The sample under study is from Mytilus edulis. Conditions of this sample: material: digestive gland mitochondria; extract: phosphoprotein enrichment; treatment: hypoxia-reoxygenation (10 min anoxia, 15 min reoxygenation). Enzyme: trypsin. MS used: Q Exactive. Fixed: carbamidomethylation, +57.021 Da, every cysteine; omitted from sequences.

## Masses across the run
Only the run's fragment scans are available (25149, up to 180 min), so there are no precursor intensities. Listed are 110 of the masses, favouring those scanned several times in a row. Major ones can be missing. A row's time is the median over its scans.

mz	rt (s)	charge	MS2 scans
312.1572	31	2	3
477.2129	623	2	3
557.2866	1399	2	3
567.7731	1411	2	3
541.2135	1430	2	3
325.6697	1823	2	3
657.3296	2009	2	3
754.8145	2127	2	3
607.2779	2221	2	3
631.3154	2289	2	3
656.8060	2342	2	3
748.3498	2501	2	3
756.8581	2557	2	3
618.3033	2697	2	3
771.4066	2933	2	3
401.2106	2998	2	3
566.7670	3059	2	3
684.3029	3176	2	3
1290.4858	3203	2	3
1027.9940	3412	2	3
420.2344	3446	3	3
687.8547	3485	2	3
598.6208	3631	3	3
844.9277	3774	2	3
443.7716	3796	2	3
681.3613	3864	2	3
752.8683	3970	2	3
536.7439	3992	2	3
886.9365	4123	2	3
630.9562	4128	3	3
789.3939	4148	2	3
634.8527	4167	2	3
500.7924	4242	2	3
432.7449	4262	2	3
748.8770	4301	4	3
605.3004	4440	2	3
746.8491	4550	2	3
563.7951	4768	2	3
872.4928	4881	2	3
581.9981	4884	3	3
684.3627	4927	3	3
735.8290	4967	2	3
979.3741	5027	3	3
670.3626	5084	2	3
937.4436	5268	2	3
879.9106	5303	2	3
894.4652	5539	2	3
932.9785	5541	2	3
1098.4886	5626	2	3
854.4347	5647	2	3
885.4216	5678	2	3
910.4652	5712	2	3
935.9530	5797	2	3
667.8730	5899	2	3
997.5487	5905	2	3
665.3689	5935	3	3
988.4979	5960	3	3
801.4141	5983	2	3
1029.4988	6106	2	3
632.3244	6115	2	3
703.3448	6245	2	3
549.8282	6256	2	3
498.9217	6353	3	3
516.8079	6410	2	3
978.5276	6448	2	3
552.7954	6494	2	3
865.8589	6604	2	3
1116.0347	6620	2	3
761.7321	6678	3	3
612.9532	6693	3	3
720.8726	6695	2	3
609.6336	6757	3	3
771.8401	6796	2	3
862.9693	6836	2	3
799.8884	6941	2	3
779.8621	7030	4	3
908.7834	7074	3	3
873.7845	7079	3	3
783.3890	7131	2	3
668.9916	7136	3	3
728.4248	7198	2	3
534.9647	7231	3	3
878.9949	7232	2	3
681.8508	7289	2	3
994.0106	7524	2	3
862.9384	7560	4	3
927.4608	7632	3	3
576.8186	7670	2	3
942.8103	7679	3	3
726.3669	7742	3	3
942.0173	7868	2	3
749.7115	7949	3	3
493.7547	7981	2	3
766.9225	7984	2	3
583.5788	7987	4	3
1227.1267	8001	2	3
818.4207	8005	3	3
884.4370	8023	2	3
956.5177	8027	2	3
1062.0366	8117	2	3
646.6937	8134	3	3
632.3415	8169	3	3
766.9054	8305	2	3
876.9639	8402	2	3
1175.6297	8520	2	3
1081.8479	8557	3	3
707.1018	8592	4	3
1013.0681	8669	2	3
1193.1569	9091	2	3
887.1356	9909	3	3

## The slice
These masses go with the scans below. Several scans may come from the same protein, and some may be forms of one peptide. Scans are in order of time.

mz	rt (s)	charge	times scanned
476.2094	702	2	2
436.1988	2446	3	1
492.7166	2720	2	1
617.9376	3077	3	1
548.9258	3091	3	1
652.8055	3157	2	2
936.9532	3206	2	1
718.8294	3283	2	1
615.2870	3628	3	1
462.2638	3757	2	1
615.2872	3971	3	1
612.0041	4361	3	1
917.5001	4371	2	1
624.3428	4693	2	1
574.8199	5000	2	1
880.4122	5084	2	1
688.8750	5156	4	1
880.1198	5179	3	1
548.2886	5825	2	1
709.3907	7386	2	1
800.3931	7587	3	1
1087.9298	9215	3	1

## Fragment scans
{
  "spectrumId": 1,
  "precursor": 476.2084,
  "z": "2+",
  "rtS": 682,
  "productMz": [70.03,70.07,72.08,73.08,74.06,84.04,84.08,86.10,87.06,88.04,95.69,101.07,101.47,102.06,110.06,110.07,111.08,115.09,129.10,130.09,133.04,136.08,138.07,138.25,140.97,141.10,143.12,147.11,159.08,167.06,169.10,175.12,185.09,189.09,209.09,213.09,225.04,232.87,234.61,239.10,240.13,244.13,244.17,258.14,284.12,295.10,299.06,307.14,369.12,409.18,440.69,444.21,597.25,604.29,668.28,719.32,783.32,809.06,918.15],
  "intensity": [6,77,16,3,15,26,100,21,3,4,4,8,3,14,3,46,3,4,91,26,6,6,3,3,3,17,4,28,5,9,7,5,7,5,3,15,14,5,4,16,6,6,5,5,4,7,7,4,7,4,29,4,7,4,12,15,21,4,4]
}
Top hit: APDASM(+15.99)SEK 99%
From: Peroxisomal multifunctional enzyme type 2 (MEDL_66779, A0A8S3VDI8)
Peak labels: [(84.08, "imm(K-NH3)"), (129.10, "y1-H2O"), (70.07, "imm(P)"), (440.69, "y8²⁺"), (147.11, "y1"), (84.04, "imm(E-H2O)"), (130.09, "y1-NH3"), (783.32, "y7"), (141.10, "a2"), (719.32, "y7-CH4SO"), (102.06, "imm(E)"), (169.10, "b2"), (597.25, "y5"), (258.14, "y2-H2O"), (284.12, "b3"), (604.29, "y6-CH4SO"), (444.21, "parent-CH4SO²⁺"), (88.04, "imm(D)")]

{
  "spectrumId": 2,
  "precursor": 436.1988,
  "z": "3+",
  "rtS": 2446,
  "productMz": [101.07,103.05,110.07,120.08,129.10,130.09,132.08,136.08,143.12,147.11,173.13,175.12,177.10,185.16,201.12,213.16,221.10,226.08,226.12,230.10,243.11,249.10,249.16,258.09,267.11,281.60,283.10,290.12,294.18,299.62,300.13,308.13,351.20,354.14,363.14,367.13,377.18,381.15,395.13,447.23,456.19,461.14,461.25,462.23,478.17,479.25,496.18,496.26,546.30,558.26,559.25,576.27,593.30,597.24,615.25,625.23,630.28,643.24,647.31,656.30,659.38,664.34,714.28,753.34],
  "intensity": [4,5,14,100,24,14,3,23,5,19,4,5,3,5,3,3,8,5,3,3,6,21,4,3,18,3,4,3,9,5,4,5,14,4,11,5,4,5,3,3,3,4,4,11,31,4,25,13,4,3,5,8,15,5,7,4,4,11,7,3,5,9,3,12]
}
Top hit: no reliable match

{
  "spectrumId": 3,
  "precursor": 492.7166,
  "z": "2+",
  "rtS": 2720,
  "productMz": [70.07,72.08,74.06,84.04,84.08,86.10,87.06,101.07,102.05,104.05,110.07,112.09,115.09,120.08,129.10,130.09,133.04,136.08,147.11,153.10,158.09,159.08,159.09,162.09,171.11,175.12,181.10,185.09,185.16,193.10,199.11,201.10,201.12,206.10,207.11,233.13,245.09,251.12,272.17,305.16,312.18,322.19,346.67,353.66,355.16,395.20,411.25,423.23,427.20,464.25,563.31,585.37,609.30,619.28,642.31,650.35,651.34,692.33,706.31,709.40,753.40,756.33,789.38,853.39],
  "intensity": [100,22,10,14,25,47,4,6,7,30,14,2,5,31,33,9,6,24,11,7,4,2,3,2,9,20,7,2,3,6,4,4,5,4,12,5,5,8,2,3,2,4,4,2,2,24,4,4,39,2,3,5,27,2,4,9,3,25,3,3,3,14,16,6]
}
Top hit: MPM(+15.99)DATFR 99%
From: NDUFB6 (MEDL_17043, A0A8S3R5L2)
Peak labels: [(70.07, "imm(P)"), (427.20, "y7²⁺"), (120.08, "imm(F)"), (104.05, "imm(M)"), (609.30, "y5"), (692.33, "y6-CH4SO"), (395.20, "y7-CH4SO²⁺"), (175.12, "y1"), (789.38, "y7-CH4SO"), (756.33, "y6"), (74.06, "imm(T)"), (853.39, "y7"), (158.09, "y1-NH3"), (423.23, "y3"), (322.19, "y2"), (201.10, "a2"), (112.09, "imm(R-NH3)")]

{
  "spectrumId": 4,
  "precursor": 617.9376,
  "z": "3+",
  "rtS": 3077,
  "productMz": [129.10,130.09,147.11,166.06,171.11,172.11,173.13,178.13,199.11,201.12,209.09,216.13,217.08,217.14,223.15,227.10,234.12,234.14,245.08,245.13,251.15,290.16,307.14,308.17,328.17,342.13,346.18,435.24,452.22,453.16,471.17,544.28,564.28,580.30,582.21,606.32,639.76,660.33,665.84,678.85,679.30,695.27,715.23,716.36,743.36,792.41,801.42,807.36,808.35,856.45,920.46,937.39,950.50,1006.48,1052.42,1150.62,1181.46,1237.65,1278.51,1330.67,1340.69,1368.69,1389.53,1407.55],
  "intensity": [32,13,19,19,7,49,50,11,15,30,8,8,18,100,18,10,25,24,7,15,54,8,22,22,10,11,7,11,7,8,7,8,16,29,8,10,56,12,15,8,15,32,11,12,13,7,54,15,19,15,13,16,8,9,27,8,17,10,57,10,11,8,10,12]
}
Top hit: MITVEPEDEEDEKCK 99%
From: Uncharacterized protein (MEDL_4328, A0A8S3Q444)
Peak labels: [(217.14, "a2"), (1278.51, "y10"), (639.76, "y10²⁺"), (695.27, "y11-H2O²⁺"), (129.10, "y1-H2O"), (1052.42, "y8"), (307.14, "y2"), (147.11, "y1"), (808.35, "y6"), (1181.46, "y9"), (564.28, "y4"), (937.39, "y7"), (679.30, "y5"), (245.13, "b2"), (130.09, "y1-NH3"), (1407.55, "y11"), (435.24, "y3"), (342.13, "int PED"), (328.17, "b3-H2O"), (1389.53, "y11-H2O"), (346.18, "b3"), (471.17, "int EPED")]

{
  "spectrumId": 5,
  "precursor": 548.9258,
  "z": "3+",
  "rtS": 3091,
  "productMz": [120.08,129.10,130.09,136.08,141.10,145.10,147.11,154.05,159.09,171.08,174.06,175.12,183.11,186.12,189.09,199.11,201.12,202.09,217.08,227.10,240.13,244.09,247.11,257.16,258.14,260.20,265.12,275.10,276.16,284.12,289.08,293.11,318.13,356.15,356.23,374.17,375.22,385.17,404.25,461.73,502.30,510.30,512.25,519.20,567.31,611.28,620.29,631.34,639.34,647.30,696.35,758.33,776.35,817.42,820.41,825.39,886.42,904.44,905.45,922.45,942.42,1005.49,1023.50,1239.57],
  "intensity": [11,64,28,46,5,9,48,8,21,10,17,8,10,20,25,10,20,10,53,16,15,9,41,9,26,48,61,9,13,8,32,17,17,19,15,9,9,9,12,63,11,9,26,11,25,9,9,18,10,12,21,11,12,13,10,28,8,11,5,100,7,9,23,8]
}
Top hit: EYISETPEEYKEK 99%
From: Uncharacterized protein (MEDL_4328, A0A8S3Q444)
Peak labels: [(922.45, "y7"), (129.10, "y1-H2O"), (461.73, "y7²⁺"), (265.12, "a2"), (217.08, "int SE"), (147.11, "y1"), (136.08, "imm(Y)"), (130.09, "y1-NH3"), (825.39, "y6"), (258.14, "y2-H2O"), (512.25, "y8²⁺"), (189.09, "int SE-CO"), (567.31, "y4"), (1023.50, "y8"), (696.35, "y5"), (201.12, "int IS"), (356.15, "int PEE"), (293.11, "b2"), (318.13, "int SET"), (227.10, "int PE"), (276.16, "y2"), (404.25, "y3"), (647.30, "int PEEYK"), (776.35, "int PEEYKE"), (904.44, "y7-H2O"), (519.20, "int PEEY"), (199.11, "int TP"), (183.11, "int IS-H2O"), (620.29, "y10²⁺"), (275.10, "b2-H2O"), (1005.49, "y8-H2O"), (611.28, "y10-H2O²⁺"), (1239.57, "y10")]

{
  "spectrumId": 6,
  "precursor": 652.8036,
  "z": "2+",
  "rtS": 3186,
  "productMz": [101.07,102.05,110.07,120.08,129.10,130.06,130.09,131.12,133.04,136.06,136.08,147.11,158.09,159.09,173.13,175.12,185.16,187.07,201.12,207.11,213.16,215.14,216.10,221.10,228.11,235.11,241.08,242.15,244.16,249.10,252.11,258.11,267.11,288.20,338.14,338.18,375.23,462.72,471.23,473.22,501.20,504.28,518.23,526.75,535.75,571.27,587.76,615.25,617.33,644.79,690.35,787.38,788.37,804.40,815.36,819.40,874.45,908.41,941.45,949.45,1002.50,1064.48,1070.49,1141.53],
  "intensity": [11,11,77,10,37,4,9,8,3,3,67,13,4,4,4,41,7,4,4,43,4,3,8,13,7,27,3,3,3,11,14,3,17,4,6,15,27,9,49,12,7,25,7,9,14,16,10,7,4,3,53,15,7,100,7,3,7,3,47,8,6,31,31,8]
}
Top hit: YAEHNWESLR 99%
From: NDUFB6 (MEDL_17043, A0A8S3R5L2)
Peak labels: [(804.40, "y6"), (110.07, "imm(H)"), (136.08, "imm(Y)"), (690.35, "y5"), (471.23, "y7²⁺"), (941.45, "y7"), (207.11, "a2"), (175.12, "y1"), (1070.49, "y8"), (235.11, "b2"), (375.23, "y3"), (504.28, "y4"), (267.11, "int EH"), (571.27, "y9²⁺"), (787.38, "y6-NH3"), (535.75, "y8²⁺"), (252.11, "int HN"), (473.22, "a4"), (102.05, "imm(E)"), (249.10, "int EH-H2O"), (526.75, "y8-H2O²⁺"), (462.72, "y7-NH3²⁺"), (1141.53, "y9"), (615.25, "b5"), (501.20, "b4"), (338.14, "int AEH"), (158.09, "y1-NH3"), (201.12, "int SL"), (173.13, "int SL-CO"), (159.09, "imm(W)"), (288.20, "y2")]

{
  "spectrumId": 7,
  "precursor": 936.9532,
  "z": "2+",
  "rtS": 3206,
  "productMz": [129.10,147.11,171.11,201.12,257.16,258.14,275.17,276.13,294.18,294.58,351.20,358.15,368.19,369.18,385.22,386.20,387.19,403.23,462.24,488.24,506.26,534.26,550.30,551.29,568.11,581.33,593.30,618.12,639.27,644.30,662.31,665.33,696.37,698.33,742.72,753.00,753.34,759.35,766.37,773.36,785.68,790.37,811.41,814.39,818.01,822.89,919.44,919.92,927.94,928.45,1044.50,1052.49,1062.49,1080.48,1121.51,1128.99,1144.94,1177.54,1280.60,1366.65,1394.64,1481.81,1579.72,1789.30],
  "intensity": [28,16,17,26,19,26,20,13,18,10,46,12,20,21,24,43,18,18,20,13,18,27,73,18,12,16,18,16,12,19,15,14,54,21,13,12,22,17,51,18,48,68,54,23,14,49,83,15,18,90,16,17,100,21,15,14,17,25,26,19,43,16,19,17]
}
Top hit: EVPVRDHNDFANQGFK 99%
From: NDUFB6 (MEDL_17043, A0A8S3R5L2)
Peak labels: [(1062.49, "b9"), (790.37, "b14²⁺"), (696.37, "b6"), (811.41, "y7"), (822.89, "y14²⁺"), (351.20, "y3"), (1394.64, "b12"), (129.10, "y1-H2O"), (1280.60, "b11"), (201.12, "a2"), (1177.54, "y10"), (814.39, "y14-NH3²⁺"), (753.34, "b13-NH3²⁺"), (462.24, "y4-NH3"), (1366.65, "a12"), (1579.72, "b14"), (593.30, "y5"), (927.94, "parent-H2O²⁺"), (294.18, "y2"), (581.33, "b5"), (147.11, "y1")]

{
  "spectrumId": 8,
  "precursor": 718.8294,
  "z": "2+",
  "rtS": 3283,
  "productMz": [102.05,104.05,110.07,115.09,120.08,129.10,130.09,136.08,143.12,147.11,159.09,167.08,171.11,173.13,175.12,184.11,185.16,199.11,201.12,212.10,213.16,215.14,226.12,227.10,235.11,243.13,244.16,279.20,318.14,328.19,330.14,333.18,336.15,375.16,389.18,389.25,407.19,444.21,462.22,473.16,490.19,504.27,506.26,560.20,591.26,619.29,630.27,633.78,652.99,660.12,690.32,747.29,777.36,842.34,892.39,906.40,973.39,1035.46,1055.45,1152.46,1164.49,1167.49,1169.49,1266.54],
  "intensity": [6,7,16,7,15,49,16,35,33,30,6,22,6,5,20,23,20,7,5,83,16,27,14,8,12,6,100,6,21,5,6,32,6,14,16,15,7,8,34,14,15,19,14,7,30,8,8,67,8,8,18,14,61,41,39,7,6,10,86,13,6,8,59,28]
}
Top hit: AVPNYDSVEEGEK 99%
From: Peroxisomal multifunctional enzyme type 2 (MEDL_66779, A0A8S3VDI8)
Peak labels: [(1055.45, "y9"), (212.10, "int PN"), (633.78, "y11²⁺"), (777.36, "y7"), (1169.49, "y10"), (129.10, "y1-H2O"), (892.39, "y8"), (136.08, "imm(Y)"), (462.22, "y4"), (143.12, "a2"), (333.18, "y3"), (147.11, "y1"), (591.26, "y5"), (1266.54, "y11"), (184.11, "int PN-CO"), (690.32, "y6"), (130.09, "y1-NH3"), (389.18, "y7²⁺"), (490.19, "int PNYD"), (375.16, "int PNY"), (1152.46, "y10-NH3"), (444.21, "y4-H2O"), (171.11, "b2"), (102.05, "imm(E)")]

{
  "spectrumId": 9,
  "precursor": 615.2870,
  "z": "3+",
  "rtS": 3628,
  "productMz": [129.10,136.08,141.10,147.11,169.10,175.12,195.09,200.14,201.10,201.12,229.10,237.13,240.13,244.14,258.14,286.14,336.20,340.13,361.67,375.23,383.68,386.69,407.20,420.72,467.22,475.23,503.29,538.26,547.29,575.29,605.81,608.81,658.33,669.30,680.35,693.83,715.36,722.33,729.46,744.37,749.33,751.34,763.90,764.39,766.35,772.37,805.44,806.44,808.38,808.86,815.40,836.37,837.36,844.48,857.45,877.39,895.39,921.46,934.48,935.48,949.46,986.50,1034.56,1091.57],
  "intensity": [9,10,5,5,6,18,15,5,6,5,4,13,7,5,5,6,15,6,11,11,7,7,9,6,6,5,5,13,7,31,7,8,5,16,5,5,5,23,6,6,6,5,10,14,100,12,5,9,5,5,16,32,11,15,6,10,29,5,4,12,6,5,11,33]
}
Top hit: SRYPAM(+15.99)NIEPMAYER 99%
From: NDUFB6 (MEDL_17043, A0A8S3R5L2)
Peak labels: [(766.35, "y6"), (836.37, "b7"), (575.29, "b5"), (895.39, "y7"), (722.33, "b6"), (175.12, "y1"), (669.30, "y5"), (538.26, "y4"), (772.37, "b7-CH4SO"), (361.67, "b6²⁺"), (136.08, "imm(Y)"), (877.39, "y7-H2O"), (407.20, "b3"), (383.68, "y6²⁺"), (547.29, "a5"), (169.10, "int PA"), (749.33, "y6-NH3"), (467.22, "y3"), (201.10, "int PM-CO"), (949.46, "b8"), (658.33, "b6-CH4SO"), (921.46, "a8"), (141.10, "int PA-CO"), (808.38, "a7"), (244.14, "b2"), (475.23, "b8²⁺"), (229.10, "int PM")]

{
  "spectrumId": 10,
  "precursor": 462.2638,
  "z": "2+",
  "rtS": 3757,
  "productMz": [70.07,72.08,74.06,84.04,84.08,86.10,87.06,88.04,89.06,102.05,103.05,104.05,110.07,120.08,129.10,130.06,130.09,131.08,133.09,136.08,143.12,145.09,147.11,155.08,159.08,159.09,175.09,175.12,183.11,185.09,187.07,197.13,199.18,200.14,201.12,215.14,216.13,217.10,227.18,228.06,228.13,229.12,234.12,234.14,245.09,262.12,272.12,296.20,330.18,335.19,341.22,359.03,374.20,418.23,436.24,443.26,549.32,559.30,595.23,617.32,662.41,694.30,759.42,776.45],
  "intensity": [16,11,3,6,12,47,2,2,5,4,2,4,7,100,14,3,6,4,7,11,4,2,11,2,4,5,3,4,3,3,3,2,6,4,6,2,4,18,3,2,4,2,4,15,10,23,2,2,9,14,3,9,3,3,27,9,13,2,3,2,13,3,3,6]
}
Top hit: FNLITTSK 99%
From: Uncharacterized protein (MEDL_4328, A0A8S3Q444)
Peak labels: [(120.08, "imm(F)"), (86.10, "imm(L/I)"), (436.24, "y4"), (262.12, "b2"), (234.14, "y2"), (335.19, "y3"), (129.10, "y1-H2O"), (662.41, "y6"), (549.32, "y5"), (84.08, "imm(K-NH3)"), (147.11, "y1"), (245.09, "b2-NH3"), (776.45, "y7"), (199.18, "int LI-CO"), (130.09, "y1-NH3"), (228.13, "int NL"), (216.13, "y2-H2O"), (234.12, "a2"), (200.14, "int NL-CO"), (418.23, "y4-H2O"), (74.06, "imm(T)"), (227.18, "int LI"), (341.22, "int NLI"), (215.14, "int IT"), (197.13, "int IT-H2O"), (87.06, "imm(N)")]

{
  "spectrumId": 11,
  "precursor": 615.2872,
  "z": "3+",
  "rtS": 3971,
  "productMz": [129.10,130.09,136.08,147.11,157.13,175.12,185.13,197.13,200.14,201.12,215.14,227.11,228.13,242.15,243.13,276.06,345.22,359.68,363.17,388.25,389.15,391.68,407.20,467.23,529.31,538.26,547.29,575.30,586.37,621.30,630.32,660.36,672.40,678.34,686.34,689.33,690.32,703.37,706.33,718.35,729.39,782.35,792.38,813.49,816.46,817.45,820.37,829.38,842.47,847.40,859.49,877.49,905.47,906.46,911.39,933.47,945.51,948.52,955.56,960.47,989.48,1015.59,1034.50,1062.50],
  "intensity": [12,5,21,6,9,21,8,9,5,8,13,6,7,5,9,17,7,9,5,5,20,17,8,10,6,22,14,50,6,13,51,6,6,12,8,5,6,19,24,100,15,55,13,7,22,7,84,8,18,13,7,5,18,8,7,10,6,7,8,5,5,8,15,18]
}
The same precursor as scan 9, but 6 min later. A modification may sit on another residue here, which would move the fragments between the two sites. Shared peaks include that scan's b3, b5, y1, y3 and y4.
Top hit: SRYPAMNIEPM(+15.99)AYER 99%
From: NDUFB6 (MEDL_17043, A0A8S3R5L2)
Peak labels: [(718.35, "y6-CH4SO"), (820.37, "b7"), (782.35, "y6"), (575.30, "b5"), (706.33, "b6"), (538.26, "y4"), (175.12, "y1"), (136.08, "imm(Y)"), (1062.50, "b9"), (905.47, "a8"), (391.68, "y6²⁺"), (1034.50, "a9"), (847.40, "y7-CH4SO"), (792.38, "a7"), (621.30, "y5-CH4SO"), (467.23, "y3"), (933.47, "b8"), (359.68, "y6-CH4SO²⁺"), (407.20, "b3"), (911.39, "y7"), (227.11, "b2-NH3"), (960.47, "y8-CH4SO")]
Likely also present: CDILVPAASER/2 at m/z 615.81, with b2 276.06, b3 389.15, y6 630.32, y7 729.39, y8 842.47

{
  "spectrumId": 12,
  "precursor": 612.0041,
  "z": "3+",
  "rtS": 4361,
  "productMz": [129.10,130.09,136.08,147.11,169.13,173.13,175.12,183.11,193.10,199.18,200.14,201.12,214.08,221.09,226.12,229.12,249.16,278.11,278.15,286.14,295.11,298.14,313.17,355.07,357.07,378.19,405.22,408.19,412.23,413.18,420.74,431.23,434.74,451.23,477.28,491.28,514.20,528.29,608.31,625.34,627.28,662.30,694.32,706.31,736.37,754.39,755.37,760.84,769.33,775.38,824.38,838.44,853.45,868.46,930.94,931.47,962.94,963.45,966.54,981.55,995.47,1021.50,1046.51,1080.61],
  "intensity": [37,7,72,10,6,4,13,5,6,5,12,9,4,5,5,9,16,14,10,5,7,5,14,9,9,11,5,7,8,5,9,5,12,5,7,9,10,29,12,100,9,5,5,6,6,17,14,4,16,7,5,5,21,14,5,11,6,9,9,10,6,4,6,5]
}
Top hit: LKDFHNLLVEPPQQR 98%
From: Uncharacterized protein (MEDL_4328, A0A8S3Q444)
Peak labels: [(625.34, "y5"), (528.29, "y4"), (853.45, "y7"), (754.39, "y6"), (313.17, "y5²⁺"), (868.46, "b7"), (175.12, "y1"), (608.31, "y5-NH3"), (434.74, "b7²⁺"), (378.19, "b6²⁺"), (981.55, "b8"), (514.20, "int DFHN"), (491.28, "b8²⁺"), (966.54, "y8"), (229.12, "int VE"), (201.12, "int VE-CO"), (736.37, "y6-H2O"), (431.23, "y3"), (226.12, "int PQ"), (1080.61, "b9"), (451.23, "int PPQQ")]

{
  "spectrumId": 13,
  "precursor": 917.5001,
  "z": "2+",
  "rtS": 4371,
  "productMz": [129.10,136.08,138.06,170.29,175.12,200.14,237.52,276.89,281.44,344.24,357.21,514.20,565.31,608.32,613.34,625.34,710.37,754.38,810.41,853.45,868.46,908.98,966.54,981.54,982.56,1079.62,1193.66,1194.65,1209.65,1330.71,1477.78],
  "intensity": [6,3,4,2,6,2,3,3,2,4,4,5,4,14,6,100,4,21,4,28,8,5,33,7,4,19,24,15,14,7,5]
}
The same neutral mass as scan 12, in a different charge state and at about the same time. Recurring here: that scan's b7, b8, y1, y5, y6, y7 and y8.
Top hit: LKDFHNLLVEPPQQR 98%
From: Uncharacterized protein (MEDL_4328, A0A8S3Q444)
Peak labels: [(625.34, "y5"), (966.54, "y8"), (853.45, "y7"), (1193.66, "y10"), (754.38, "y6"), (1079.62, "y9"), (608.32, "y5-NH3"), (1209.65, "b10"), (868.46, "b7"), (981.54, "b8"), (1330.71, "y11"), (175.12, "y1"), (908.98, "parent-NH3²⁺"), (1477.78, "y12"), (514.20, "int DFHN"), (357.21, "b3")]

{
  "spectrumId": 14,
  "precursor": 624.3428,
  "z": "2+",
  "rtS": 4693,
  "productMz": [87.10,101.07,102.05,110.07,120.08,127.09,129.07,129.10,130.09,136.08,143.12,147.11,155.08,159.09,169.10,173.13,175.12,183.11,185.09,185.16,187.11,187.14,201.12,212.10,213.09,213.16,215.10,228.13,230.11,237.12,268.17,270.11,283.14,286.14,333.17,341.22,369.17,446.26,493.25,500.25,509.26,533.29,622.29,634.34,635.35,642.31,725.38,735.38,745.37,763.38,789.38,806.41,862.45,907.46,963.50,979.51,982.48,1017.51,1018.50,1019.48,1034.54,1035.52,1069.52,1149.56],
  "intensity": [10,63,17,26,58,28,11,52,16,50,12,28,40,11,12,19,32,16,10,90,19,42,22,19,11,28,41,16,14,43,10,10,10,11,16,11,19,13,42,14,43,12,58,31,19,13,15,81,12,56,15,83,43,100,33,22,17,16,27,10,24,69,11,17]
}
Top hit: LVQTALENFGR 99%
From: Peroxisomal multifunctional enzyme type 2 (MEDL_66779, A0A8S3VDI8)
Peak labels: [(907.46, "y8"), (185.16, "a2"), (806.41, "y7"), (735.38, "y6"), (1035.52, "y9"), (101.07, "imm(Q)"), (120.08, "imm(F)"), (622.29, "y5"), (509.26, "y9-H2O²⁺"), (493.25, "y4"), (175.12, "y1"), (213.16, "b2"), (1018.50, "y9-NH3"), (102.05, "imm(E)"), (228.13, "int VQ"), (1017.51, "y9-H2O"), (341.22, "b3")]
Likely also present: VDATVETSLGEK/2 at m/z 624.82, with y1 147.11, b2 215.10, b3 286.14, y3 333.17, y4 446.26, y5 533.29, y6 634.34, y7 763.38, y8 862.45, y9 963.50, y10 1034.54, y11 1149.56

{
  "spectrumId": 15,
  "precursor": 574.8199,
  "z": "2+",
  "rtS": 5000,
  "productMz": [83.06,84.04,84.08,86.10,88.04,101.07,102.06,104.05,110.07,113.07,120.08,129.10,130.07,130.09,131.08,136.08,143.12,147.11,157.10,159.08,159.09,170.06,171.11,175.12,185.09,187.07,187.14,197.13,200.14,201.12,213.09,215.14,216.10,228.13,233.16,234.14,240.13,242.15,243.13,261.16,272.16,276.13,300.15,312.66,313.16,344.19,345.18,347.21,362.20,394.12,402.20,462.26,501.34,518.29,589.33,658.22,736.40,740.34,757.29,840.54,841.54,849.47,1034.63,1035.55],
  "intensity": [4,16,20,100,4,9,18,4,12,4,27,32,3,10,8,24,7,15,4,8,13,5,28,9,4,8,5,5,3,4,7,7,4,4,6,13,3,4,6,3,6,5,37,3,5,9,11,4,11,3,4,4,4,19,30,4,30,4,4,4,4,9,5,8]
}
Top hit: LGELFAGVQSK 99%
From: Peroxisomal multifunctional enzyme type 2 (MEDL_66779, A0A8S3VDI8)
Peak labels: [(86.10, "imm(L/I)"), (300.15, "b3"), (129.10, "y1-H2O"), (736.40, "y7"), (589.33, "y6"), (171.11, "b2"), (120.08, "imm(F)"), (84.08, "imm(K-NH3)"), (518.29, "y5"), (102.06, "imm(E)"), (84.04, "imm(E-H2O)"), (147.11, "y1"), (234.14, "y2"), (362.20, "y3"), (345.18, "y3-NH3"), (130.09, "y1-NH3"), (101.07, "imm(Q)"), (849.47, "y8"), (344.19, "y3-H2O"), (1035.55, "y10"), (159.08, "int GE-CO"), (187.07, "int GE"), (143.12, "a2"), (215.14, "int EL-CO"), (243.13, "int EL"), (272.16, "a3"), (233.16, "int LF-CO"), (276.13, "int FAG"), (157.10, "int GV"), (228.13, "int VQ"), (216.10, "int QS"), (261.16, "int LF"), (200.14, "int VQ-CO")]

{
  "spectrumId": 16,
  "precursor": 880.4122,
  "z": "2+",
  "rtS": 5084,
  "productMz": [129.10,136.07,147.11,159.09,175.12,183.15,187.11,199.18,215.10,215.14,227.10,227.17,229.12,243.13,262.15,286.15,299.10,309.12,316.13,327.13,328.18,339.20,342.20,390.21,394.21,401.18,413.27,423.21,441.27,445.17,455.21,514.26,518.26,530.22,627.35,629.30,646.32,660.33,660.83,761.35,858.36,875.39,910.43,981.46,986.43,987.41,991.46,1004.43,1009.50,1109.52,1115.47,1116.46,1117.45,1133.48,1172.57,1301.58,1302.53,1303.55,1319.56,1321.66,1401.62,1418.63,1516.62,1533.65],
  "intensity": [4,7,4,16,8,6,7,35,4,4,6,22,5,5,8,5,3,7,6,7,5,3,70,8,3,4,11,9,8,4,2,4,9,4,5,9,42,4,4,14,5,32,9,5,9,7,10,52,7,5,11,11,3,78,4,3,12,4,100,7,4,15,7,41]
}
Top hit: IIDVWEENDQQQSR 99%
From: Uncharacterized protein (MEDL_4328, A0A8S3Q444)
Peak labels: [(1319.56, "y10"), (1133.48, "y9"), (342.20, "b3"), (1004.43, "y8"), (646.32, "y5"), (1533.65, "y12"), (199.18, "a2"), (875.39, "y7"), (227.17, "b2"), (159.09, "imm(W)"), (1418.63, "y11"), (761.35, "y6"), (1302.53, "y10-NH3"), (413.27, "a4"), (1116.46, "y9-H2O M+1"), (1115.47, "y9-H2O"), (986.43, "y8-H2O"), (629.30, "y5-NH3"), (518.26, "y4"), (441.27, "b4"), (262.15, "y2"), (390.21, "y3"), (175.12, "y1"), (187.11, "int DV-CO"), (1516.62, "y12-NH3"), (987.41, "y8-NH3"), (316.13, "int WE"), (328.18, "int IDV"), (981.46, "b8-H2O"), (229.12, "int ID"), (286.15, "int VW"), (627.35, "b5"), (858.36, "y7-NH3"), (401.18, "int DVW"), (445.17, "int WEE"), (514.26, "int IDVW"), (530.22, "int DVWE"), (215.10, "int DV")]

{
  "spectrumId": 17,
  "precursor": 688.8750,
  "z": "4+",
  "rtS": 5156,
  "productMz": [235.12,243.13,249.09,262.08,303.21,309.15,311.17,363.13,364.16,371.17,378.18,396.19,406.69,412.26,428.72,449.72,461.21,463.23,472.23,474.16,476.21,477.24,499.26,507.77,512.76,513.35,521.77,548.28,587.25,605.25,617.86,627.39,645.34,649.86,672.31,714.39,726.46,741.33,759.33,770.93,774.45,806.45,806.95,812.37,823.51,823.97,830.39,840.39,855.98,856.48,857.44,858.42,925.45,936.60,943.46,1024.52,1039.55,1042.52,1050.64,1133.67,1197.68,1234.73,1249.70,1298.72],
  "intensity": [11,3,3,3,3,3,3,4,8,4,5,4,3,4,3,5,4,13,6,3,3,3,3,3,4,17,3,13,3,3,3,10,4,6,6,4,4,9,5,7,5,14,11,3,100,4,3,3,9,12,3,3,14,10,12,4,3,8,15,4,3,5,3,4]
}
Top hit: LAPHEPPNSVVALETM(+15.99)NLPVNPIKR 99%
From: NDUFB6 (MEDL_17043, A0A8S3R5L2)
Peak labels: [(823.51, "y7"), (513.35, "y4"), (1050.64, "y9"), (925.45, "b9-H2O"), (548.28, "b5"), (463.23, "b9-H2O²⁺"), (943.46, "b9"), (856.48, "y15²⁺ M+1"), (235.12, "int PH"), (627.39, "y5"), (936.60, "y8"), (855.98, "y15²⁺"), (1042.52, "b10"), (364.16, "int PHE"), (770.93, "y13²⁺"), (672.31, "int PHEPPN"), (472.23, "b9²⁺"), (649.86, "y11²⁺"), (1234.73, "y11-CH4SO"), (1024.52, "b10-H2O"), (396.19, "int PPNS"), (1133.67, "y10-CH4SO"), (363.13, "int TM(+15.99)N"), (726.46, "y6"), (461.21, "int PHEP"), (512.76, "b10-H2O²⁺"), (714.39, "y12²⁺"), (412.26, "y7²⁺"), (645.34, "b6"), (1298.72, "y11"), (823.97, "y15-CH4SO²⁺"), (1197.68, "y10"), (249.09, "int TM(+15.99)"), (262.08, "int M(+15.99)N"), (311.17, "int PVN"), (617.86, "y11-CH4SO²⁺"), (309.15, "int PPN"), (428.72, "b8²⁺"), (476.21, "int TM(+15.99)NL"), (303.21, "y2"), (521.77, "b10²⁺"), (243.13, "int LE")]

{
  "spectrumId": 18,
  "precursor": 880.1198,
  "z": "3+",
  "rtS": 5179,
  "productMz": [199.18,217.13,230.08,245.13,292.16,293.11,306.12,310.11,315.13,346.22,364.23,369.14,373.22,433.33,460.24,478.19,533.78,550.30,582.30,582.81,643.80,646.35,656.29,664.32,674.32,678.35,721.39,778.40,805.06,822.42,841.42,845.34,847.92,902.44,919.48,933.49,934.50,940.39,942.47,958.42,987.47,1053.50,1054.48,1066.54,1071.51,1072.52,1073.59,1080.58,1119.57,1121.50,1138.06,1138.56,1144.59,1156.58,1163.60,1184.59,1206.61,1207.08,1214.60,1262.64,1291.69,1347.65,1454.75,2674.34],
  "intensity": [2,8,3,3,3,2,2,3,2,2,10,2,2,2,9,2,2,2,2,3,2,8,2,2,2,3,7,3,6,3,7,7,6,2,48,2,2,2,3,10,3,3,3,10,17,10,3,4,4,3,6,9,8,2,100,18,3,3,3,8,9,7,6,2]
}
Top hit: ILHGEQYTELYKPFPTSGTLTSR 99%
From: Peroxisomal multifunctional enzyme type 2 (MEDL_66779, A0A8S3VDI8)
Peak labels: [(1163.60, "y11"), (919.48, "y9"), (1184.59, "b10"), (1071.51, "b9"), (364.23, "b3"), (1066.54, "y10"), (1138.56, "b20²⁺"), (1291.69, "y12"), (460.24, "y9²⁺"), (646.35, "y12²⁺"), (721.39, "y7"), (841.42, "b7"), (1347.65, "b11"), (1454.75, "y13"), (1138.06, "y20²⁺"), (1053.50, "b9-H2O"), (678.35, "b6"), (292.16, "int YK"), (245.13, "y2-NH3"), (942.47, "b8"), (822.42, "y8"), (582.81, "y11²⁺ M+1"), (1054.48, "b9-NH3"), (902.44, "y9-NH3"), (550.30, "b5"), (315.13, "int GEQ"), (346.22, "b3-H2O"), (582.30, "y11²⁺"), (373.22, "int KPF"), (533.78, "y10²⁺"), (199.18, "a2")]

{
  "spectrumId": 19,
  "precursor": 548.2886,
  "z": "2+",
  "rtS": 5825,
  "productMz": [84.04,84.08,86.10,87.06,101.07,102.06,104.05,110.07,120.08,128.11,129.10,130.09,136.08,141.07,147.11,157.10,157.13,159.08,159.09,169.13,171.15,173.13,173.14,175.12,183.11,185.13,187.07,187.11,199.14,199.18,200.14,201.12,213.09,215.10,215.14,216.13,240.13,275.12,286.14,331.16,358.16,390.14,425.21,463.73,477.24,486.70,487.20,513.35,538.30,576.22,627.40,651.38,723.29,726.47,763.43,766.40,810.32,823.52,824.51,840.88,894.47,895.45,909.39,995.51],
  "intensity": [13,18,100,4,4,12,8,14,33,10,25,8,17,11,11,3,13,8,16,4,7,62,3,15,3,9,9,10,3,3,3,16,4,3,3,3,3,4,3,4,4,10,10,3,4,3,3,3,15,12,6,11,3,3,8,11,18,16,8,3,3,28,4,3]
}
Top hit: SIEDIIYSR 99%
From: Protein rogdi (MEDL_48751, A0A8S3TY32)
Peak labels: [(86.10, "imm(L/I)"), (173.13, "a2"), (895.45, "y7"), (136.08, "imm(Y)"), (201.12, "b2"), (538.30, "y4"), (175.12, "y1"), (84.04, "imm(E-H2O)"), (102.06, "imm(E)"), (766.40, "y6"), (651.38, "y5"), (425.21, "y3"), (358.16, "int IED"), (183.11, "b2-H2O")]

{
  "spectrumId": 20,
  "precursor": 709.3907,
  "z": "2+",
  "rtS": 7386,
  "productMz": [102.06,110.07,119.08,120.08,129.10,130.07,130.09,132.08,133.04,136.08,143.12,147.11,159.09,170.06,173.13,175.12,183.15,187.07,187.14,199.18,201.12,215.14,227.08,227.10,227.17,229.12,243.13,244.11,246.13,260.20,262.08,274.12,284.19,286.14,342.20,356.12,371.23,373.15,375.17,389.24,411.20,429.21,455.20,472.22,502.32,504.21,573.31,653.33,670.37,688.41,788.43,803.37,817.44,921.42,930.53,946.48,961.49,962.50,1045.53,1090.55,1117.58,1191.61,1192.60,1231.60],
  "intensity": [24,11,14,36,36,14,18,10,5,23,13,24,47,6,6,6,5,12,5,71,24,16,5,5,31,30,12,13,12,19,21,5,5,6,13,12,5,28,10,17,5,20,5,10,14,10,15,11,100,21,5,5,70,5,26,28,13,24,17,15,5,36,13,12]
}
Top hit: LLTCIEWIELK 99%
From: Uncharacterized protein (MEDL_4328, A0A8S3Q444)
Peak labels: [(199.18, "a2"), (817.44, "y6"), (159.09, "imm(W)"), (1191.61, "y9"), (129.10, "y1-H2O"), (227.17, "b2"), (930.53, "y7"), (147.11, "y1"), (102.06, "imm(E)"), (688.41, "y5"), (429.21, "int IEW"), (260.20, "y2"), (130.09, "y1-NH3"), (389.24, "y3"), (1090.55, "y8"), (502.32, "y4"), (504.21, "int TCIE"), (375.17, "int LTC"), (371.23, "y3-H2O"), (133.04, "imm(C(cam))"), (411.20, "int IEW-H2O")]
Likely also present: WGEVEFPPPFGR/2 at m/z 709.35, with y1 175.12, b2 244.11, b3 373.15, b4 472.22, y5 573.31, y6 670.37, y8 946.48

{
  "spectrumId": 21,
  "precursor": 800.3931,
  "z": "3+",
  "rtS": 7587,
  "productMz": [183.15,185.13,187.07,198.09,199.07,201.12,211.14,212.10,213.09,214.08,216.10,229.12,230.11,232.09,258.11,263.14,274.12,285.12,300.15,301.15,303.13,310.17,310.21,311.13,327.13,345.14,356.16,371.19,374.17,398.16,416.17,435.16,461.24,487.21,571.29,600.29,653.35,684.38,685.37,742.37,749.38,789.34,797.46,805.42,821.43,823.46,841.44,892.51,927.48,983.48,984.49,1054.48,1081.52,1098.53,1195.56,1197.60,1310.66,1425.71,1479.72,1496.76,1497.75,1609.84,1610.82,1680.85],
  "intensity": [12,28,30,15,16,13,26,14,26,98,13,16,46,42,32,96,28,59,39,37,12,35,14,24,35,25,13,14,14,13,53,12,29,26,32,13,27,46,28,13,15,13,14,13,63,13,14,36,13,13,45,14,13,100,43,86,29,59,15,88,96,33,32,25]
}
Top hit: ICITPLVYEDPDCAVELTYK 90%
From: Uncharacterized protein (MEDL_54986, A0A8S3UAB0)
Peak labels: [(1098.53, "y9"), (1195.56, "y10"), (310.17, "y2"), (274.12, "b2"), (653.35, "y5"), (797.46, "b7"), (983.48, "y8"), (823.46, "y7")]
Likely also present: SGSAADTQAIADIVNYHLNFYK/3 at m/z 800.06, with b3 232.09, b4 303.13, b5 374.17, y4 571.29, y6 821.43, y7 984.49, y9 1197.60, y11 1425.71, y12 1496.76, y13 1609.84

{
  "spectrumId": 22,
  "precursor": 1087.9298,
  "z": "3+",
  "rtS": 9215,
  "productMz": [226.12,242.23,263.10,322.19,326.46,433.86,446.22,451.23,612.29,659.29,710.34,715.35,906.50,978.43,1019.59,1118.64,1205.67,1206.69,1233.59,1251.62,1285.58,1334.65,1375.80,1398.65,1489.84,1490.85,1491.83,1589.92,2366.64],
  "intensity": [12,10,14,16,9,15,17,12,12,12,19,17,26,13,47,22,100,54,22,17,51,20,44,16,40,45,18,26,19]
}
Top hit: LLTNM(+15.99)LGQDKNESVIVNGLSVIQTLLEFR picked at isotope +1 65% or LLTNM(+15.99)LGQDKNESVIVN(+0.98)GLSVIQTLLEFR 15%
From: Uncharacterized protein (MEDL_4328, A0A8S3Q444)
Peak labels, assuming the first: [(1019.59, "y8"), (1490.85, "y13 M+1"), (1375.80, "y12"), (1489.84, "y13"), (906.50, "y7"), (322.19, "y2"), (226.12, "y3²⁺"), (451.23, "y3")]

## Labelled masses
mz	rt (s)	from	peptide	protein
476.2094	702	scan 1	APDASM(+15.99)SEK	Peroxisomal multifunctional enzyme type 2 (A0A8S3VDI8)
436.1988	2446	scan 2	unlabelled	-
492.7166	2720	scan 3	MPM(+15.99)DATFR	NDUFB6 (A0A8S3R5L2)
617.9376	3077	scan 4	MITVEPEDEEDEKCK	Uncharacterized protein (A0A8S3Q444)
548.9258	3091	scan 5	EYISETPEEYKEK	Uncharacterized protein (A0A8S3Q444)
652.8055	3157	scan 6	YAEHNWESLR	NDUFB6 (A0A8S3R5L2)
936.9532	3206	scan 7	EVPVRDHNDFANQGFK	NDUFB6 (A0A8S3R5L2)
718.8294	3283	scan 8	AVPNYDSVEEGEK	Peroxisomal multifunctional enzyme type 2 (A0A8S3VDI8)
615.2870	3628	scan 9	SRYPAM(+15.99)NIEPMAYER	NDUFB6 (A0A8S3R5L2)
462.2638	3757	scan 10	FNLITTSK	Uncharacterized protein (A0A8S3Q444)
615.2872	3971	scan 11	SRYPAMNIEPM(+15.99)AYER	NDUFB6 (A0A8S3R5L2)
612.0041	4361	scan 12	LKDFHNLLVEPPQQR	Uncharacterized protein (A0A8S3Q444)
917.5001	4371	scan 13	LKDFHNLLVEPPQQR	Uncharacterized protein (A0A8S3Q444)
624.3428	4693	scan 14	LVQTALENFGR	Peroxisomal multifunctional enzyme type 2 (A0A8S3VDI8)
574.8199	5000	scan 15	LGELFAGVQSK	Peroxisomal multifunctional enzyme type 2 (A0A8S3VDI8)
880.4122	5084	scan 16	IIDVWEENDQQQSR	Uncharacterized protein (A0A8S3Q444)
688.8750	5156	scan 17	LAPHEPPNSVVALETM(+15.99)NLPVNPIKR	NDUFB6 (A0A8S3R5L2)
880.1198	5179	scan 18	ILHGEQYTELYKPFPTSGTLTSR	Peroxisomal multifunctional enzyme type 2 (A0A8S3VDI8)
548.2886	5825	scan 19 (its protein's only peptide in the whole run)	SIEDIIYSR	Protein rogdi (A0A8S3TY32) (rests on one peptide)
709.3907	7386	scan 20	LLTCIEWIELK	Uncharacterized protein (A0A8S3Q444)
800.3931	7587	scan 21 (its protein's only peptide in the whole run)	ICITPLVYEDPDCAVELTYK	Uncharacterized protein (A0A8S3UAB0) (rests on one peptide)
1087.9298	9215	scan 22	LLTNM(+15.99)LGQDKNESVIVNGLSVIQTLLEFR picked at isotope +1 (uncertain)	Uncharacterized protein (A0A8S3Q444)

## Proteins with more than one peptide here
- Scans 1, 8, 14, 15 and 18: 5 peptides of Peroxisomal multifunctional enzyme type 2 (MEDL_66779, A0A8S3VDI8). These scans cover residues 69-92, 395-417, 473-481 and 689-699 of its 700 residues.
- Scans 3, 6, 7, 9, 11 and 17: 5 peptides of NDUFB6 (MEDL_17043, A0A8S3R5L2). These scans cover residues 32-46, 71-95, 99-106, 143-152 and 168-183 of its 201 residues.
- Scans 4, 5, 10, 12, 13, 16, 20 and 22: 7 peptides of Uncharacterized protein (MEDL_4328, A0A8S3Q444). These scans cover residues 5-12, 60-74, 134-144, 210-238, 272-286, 390-403 and 437-449 of its 612 residues.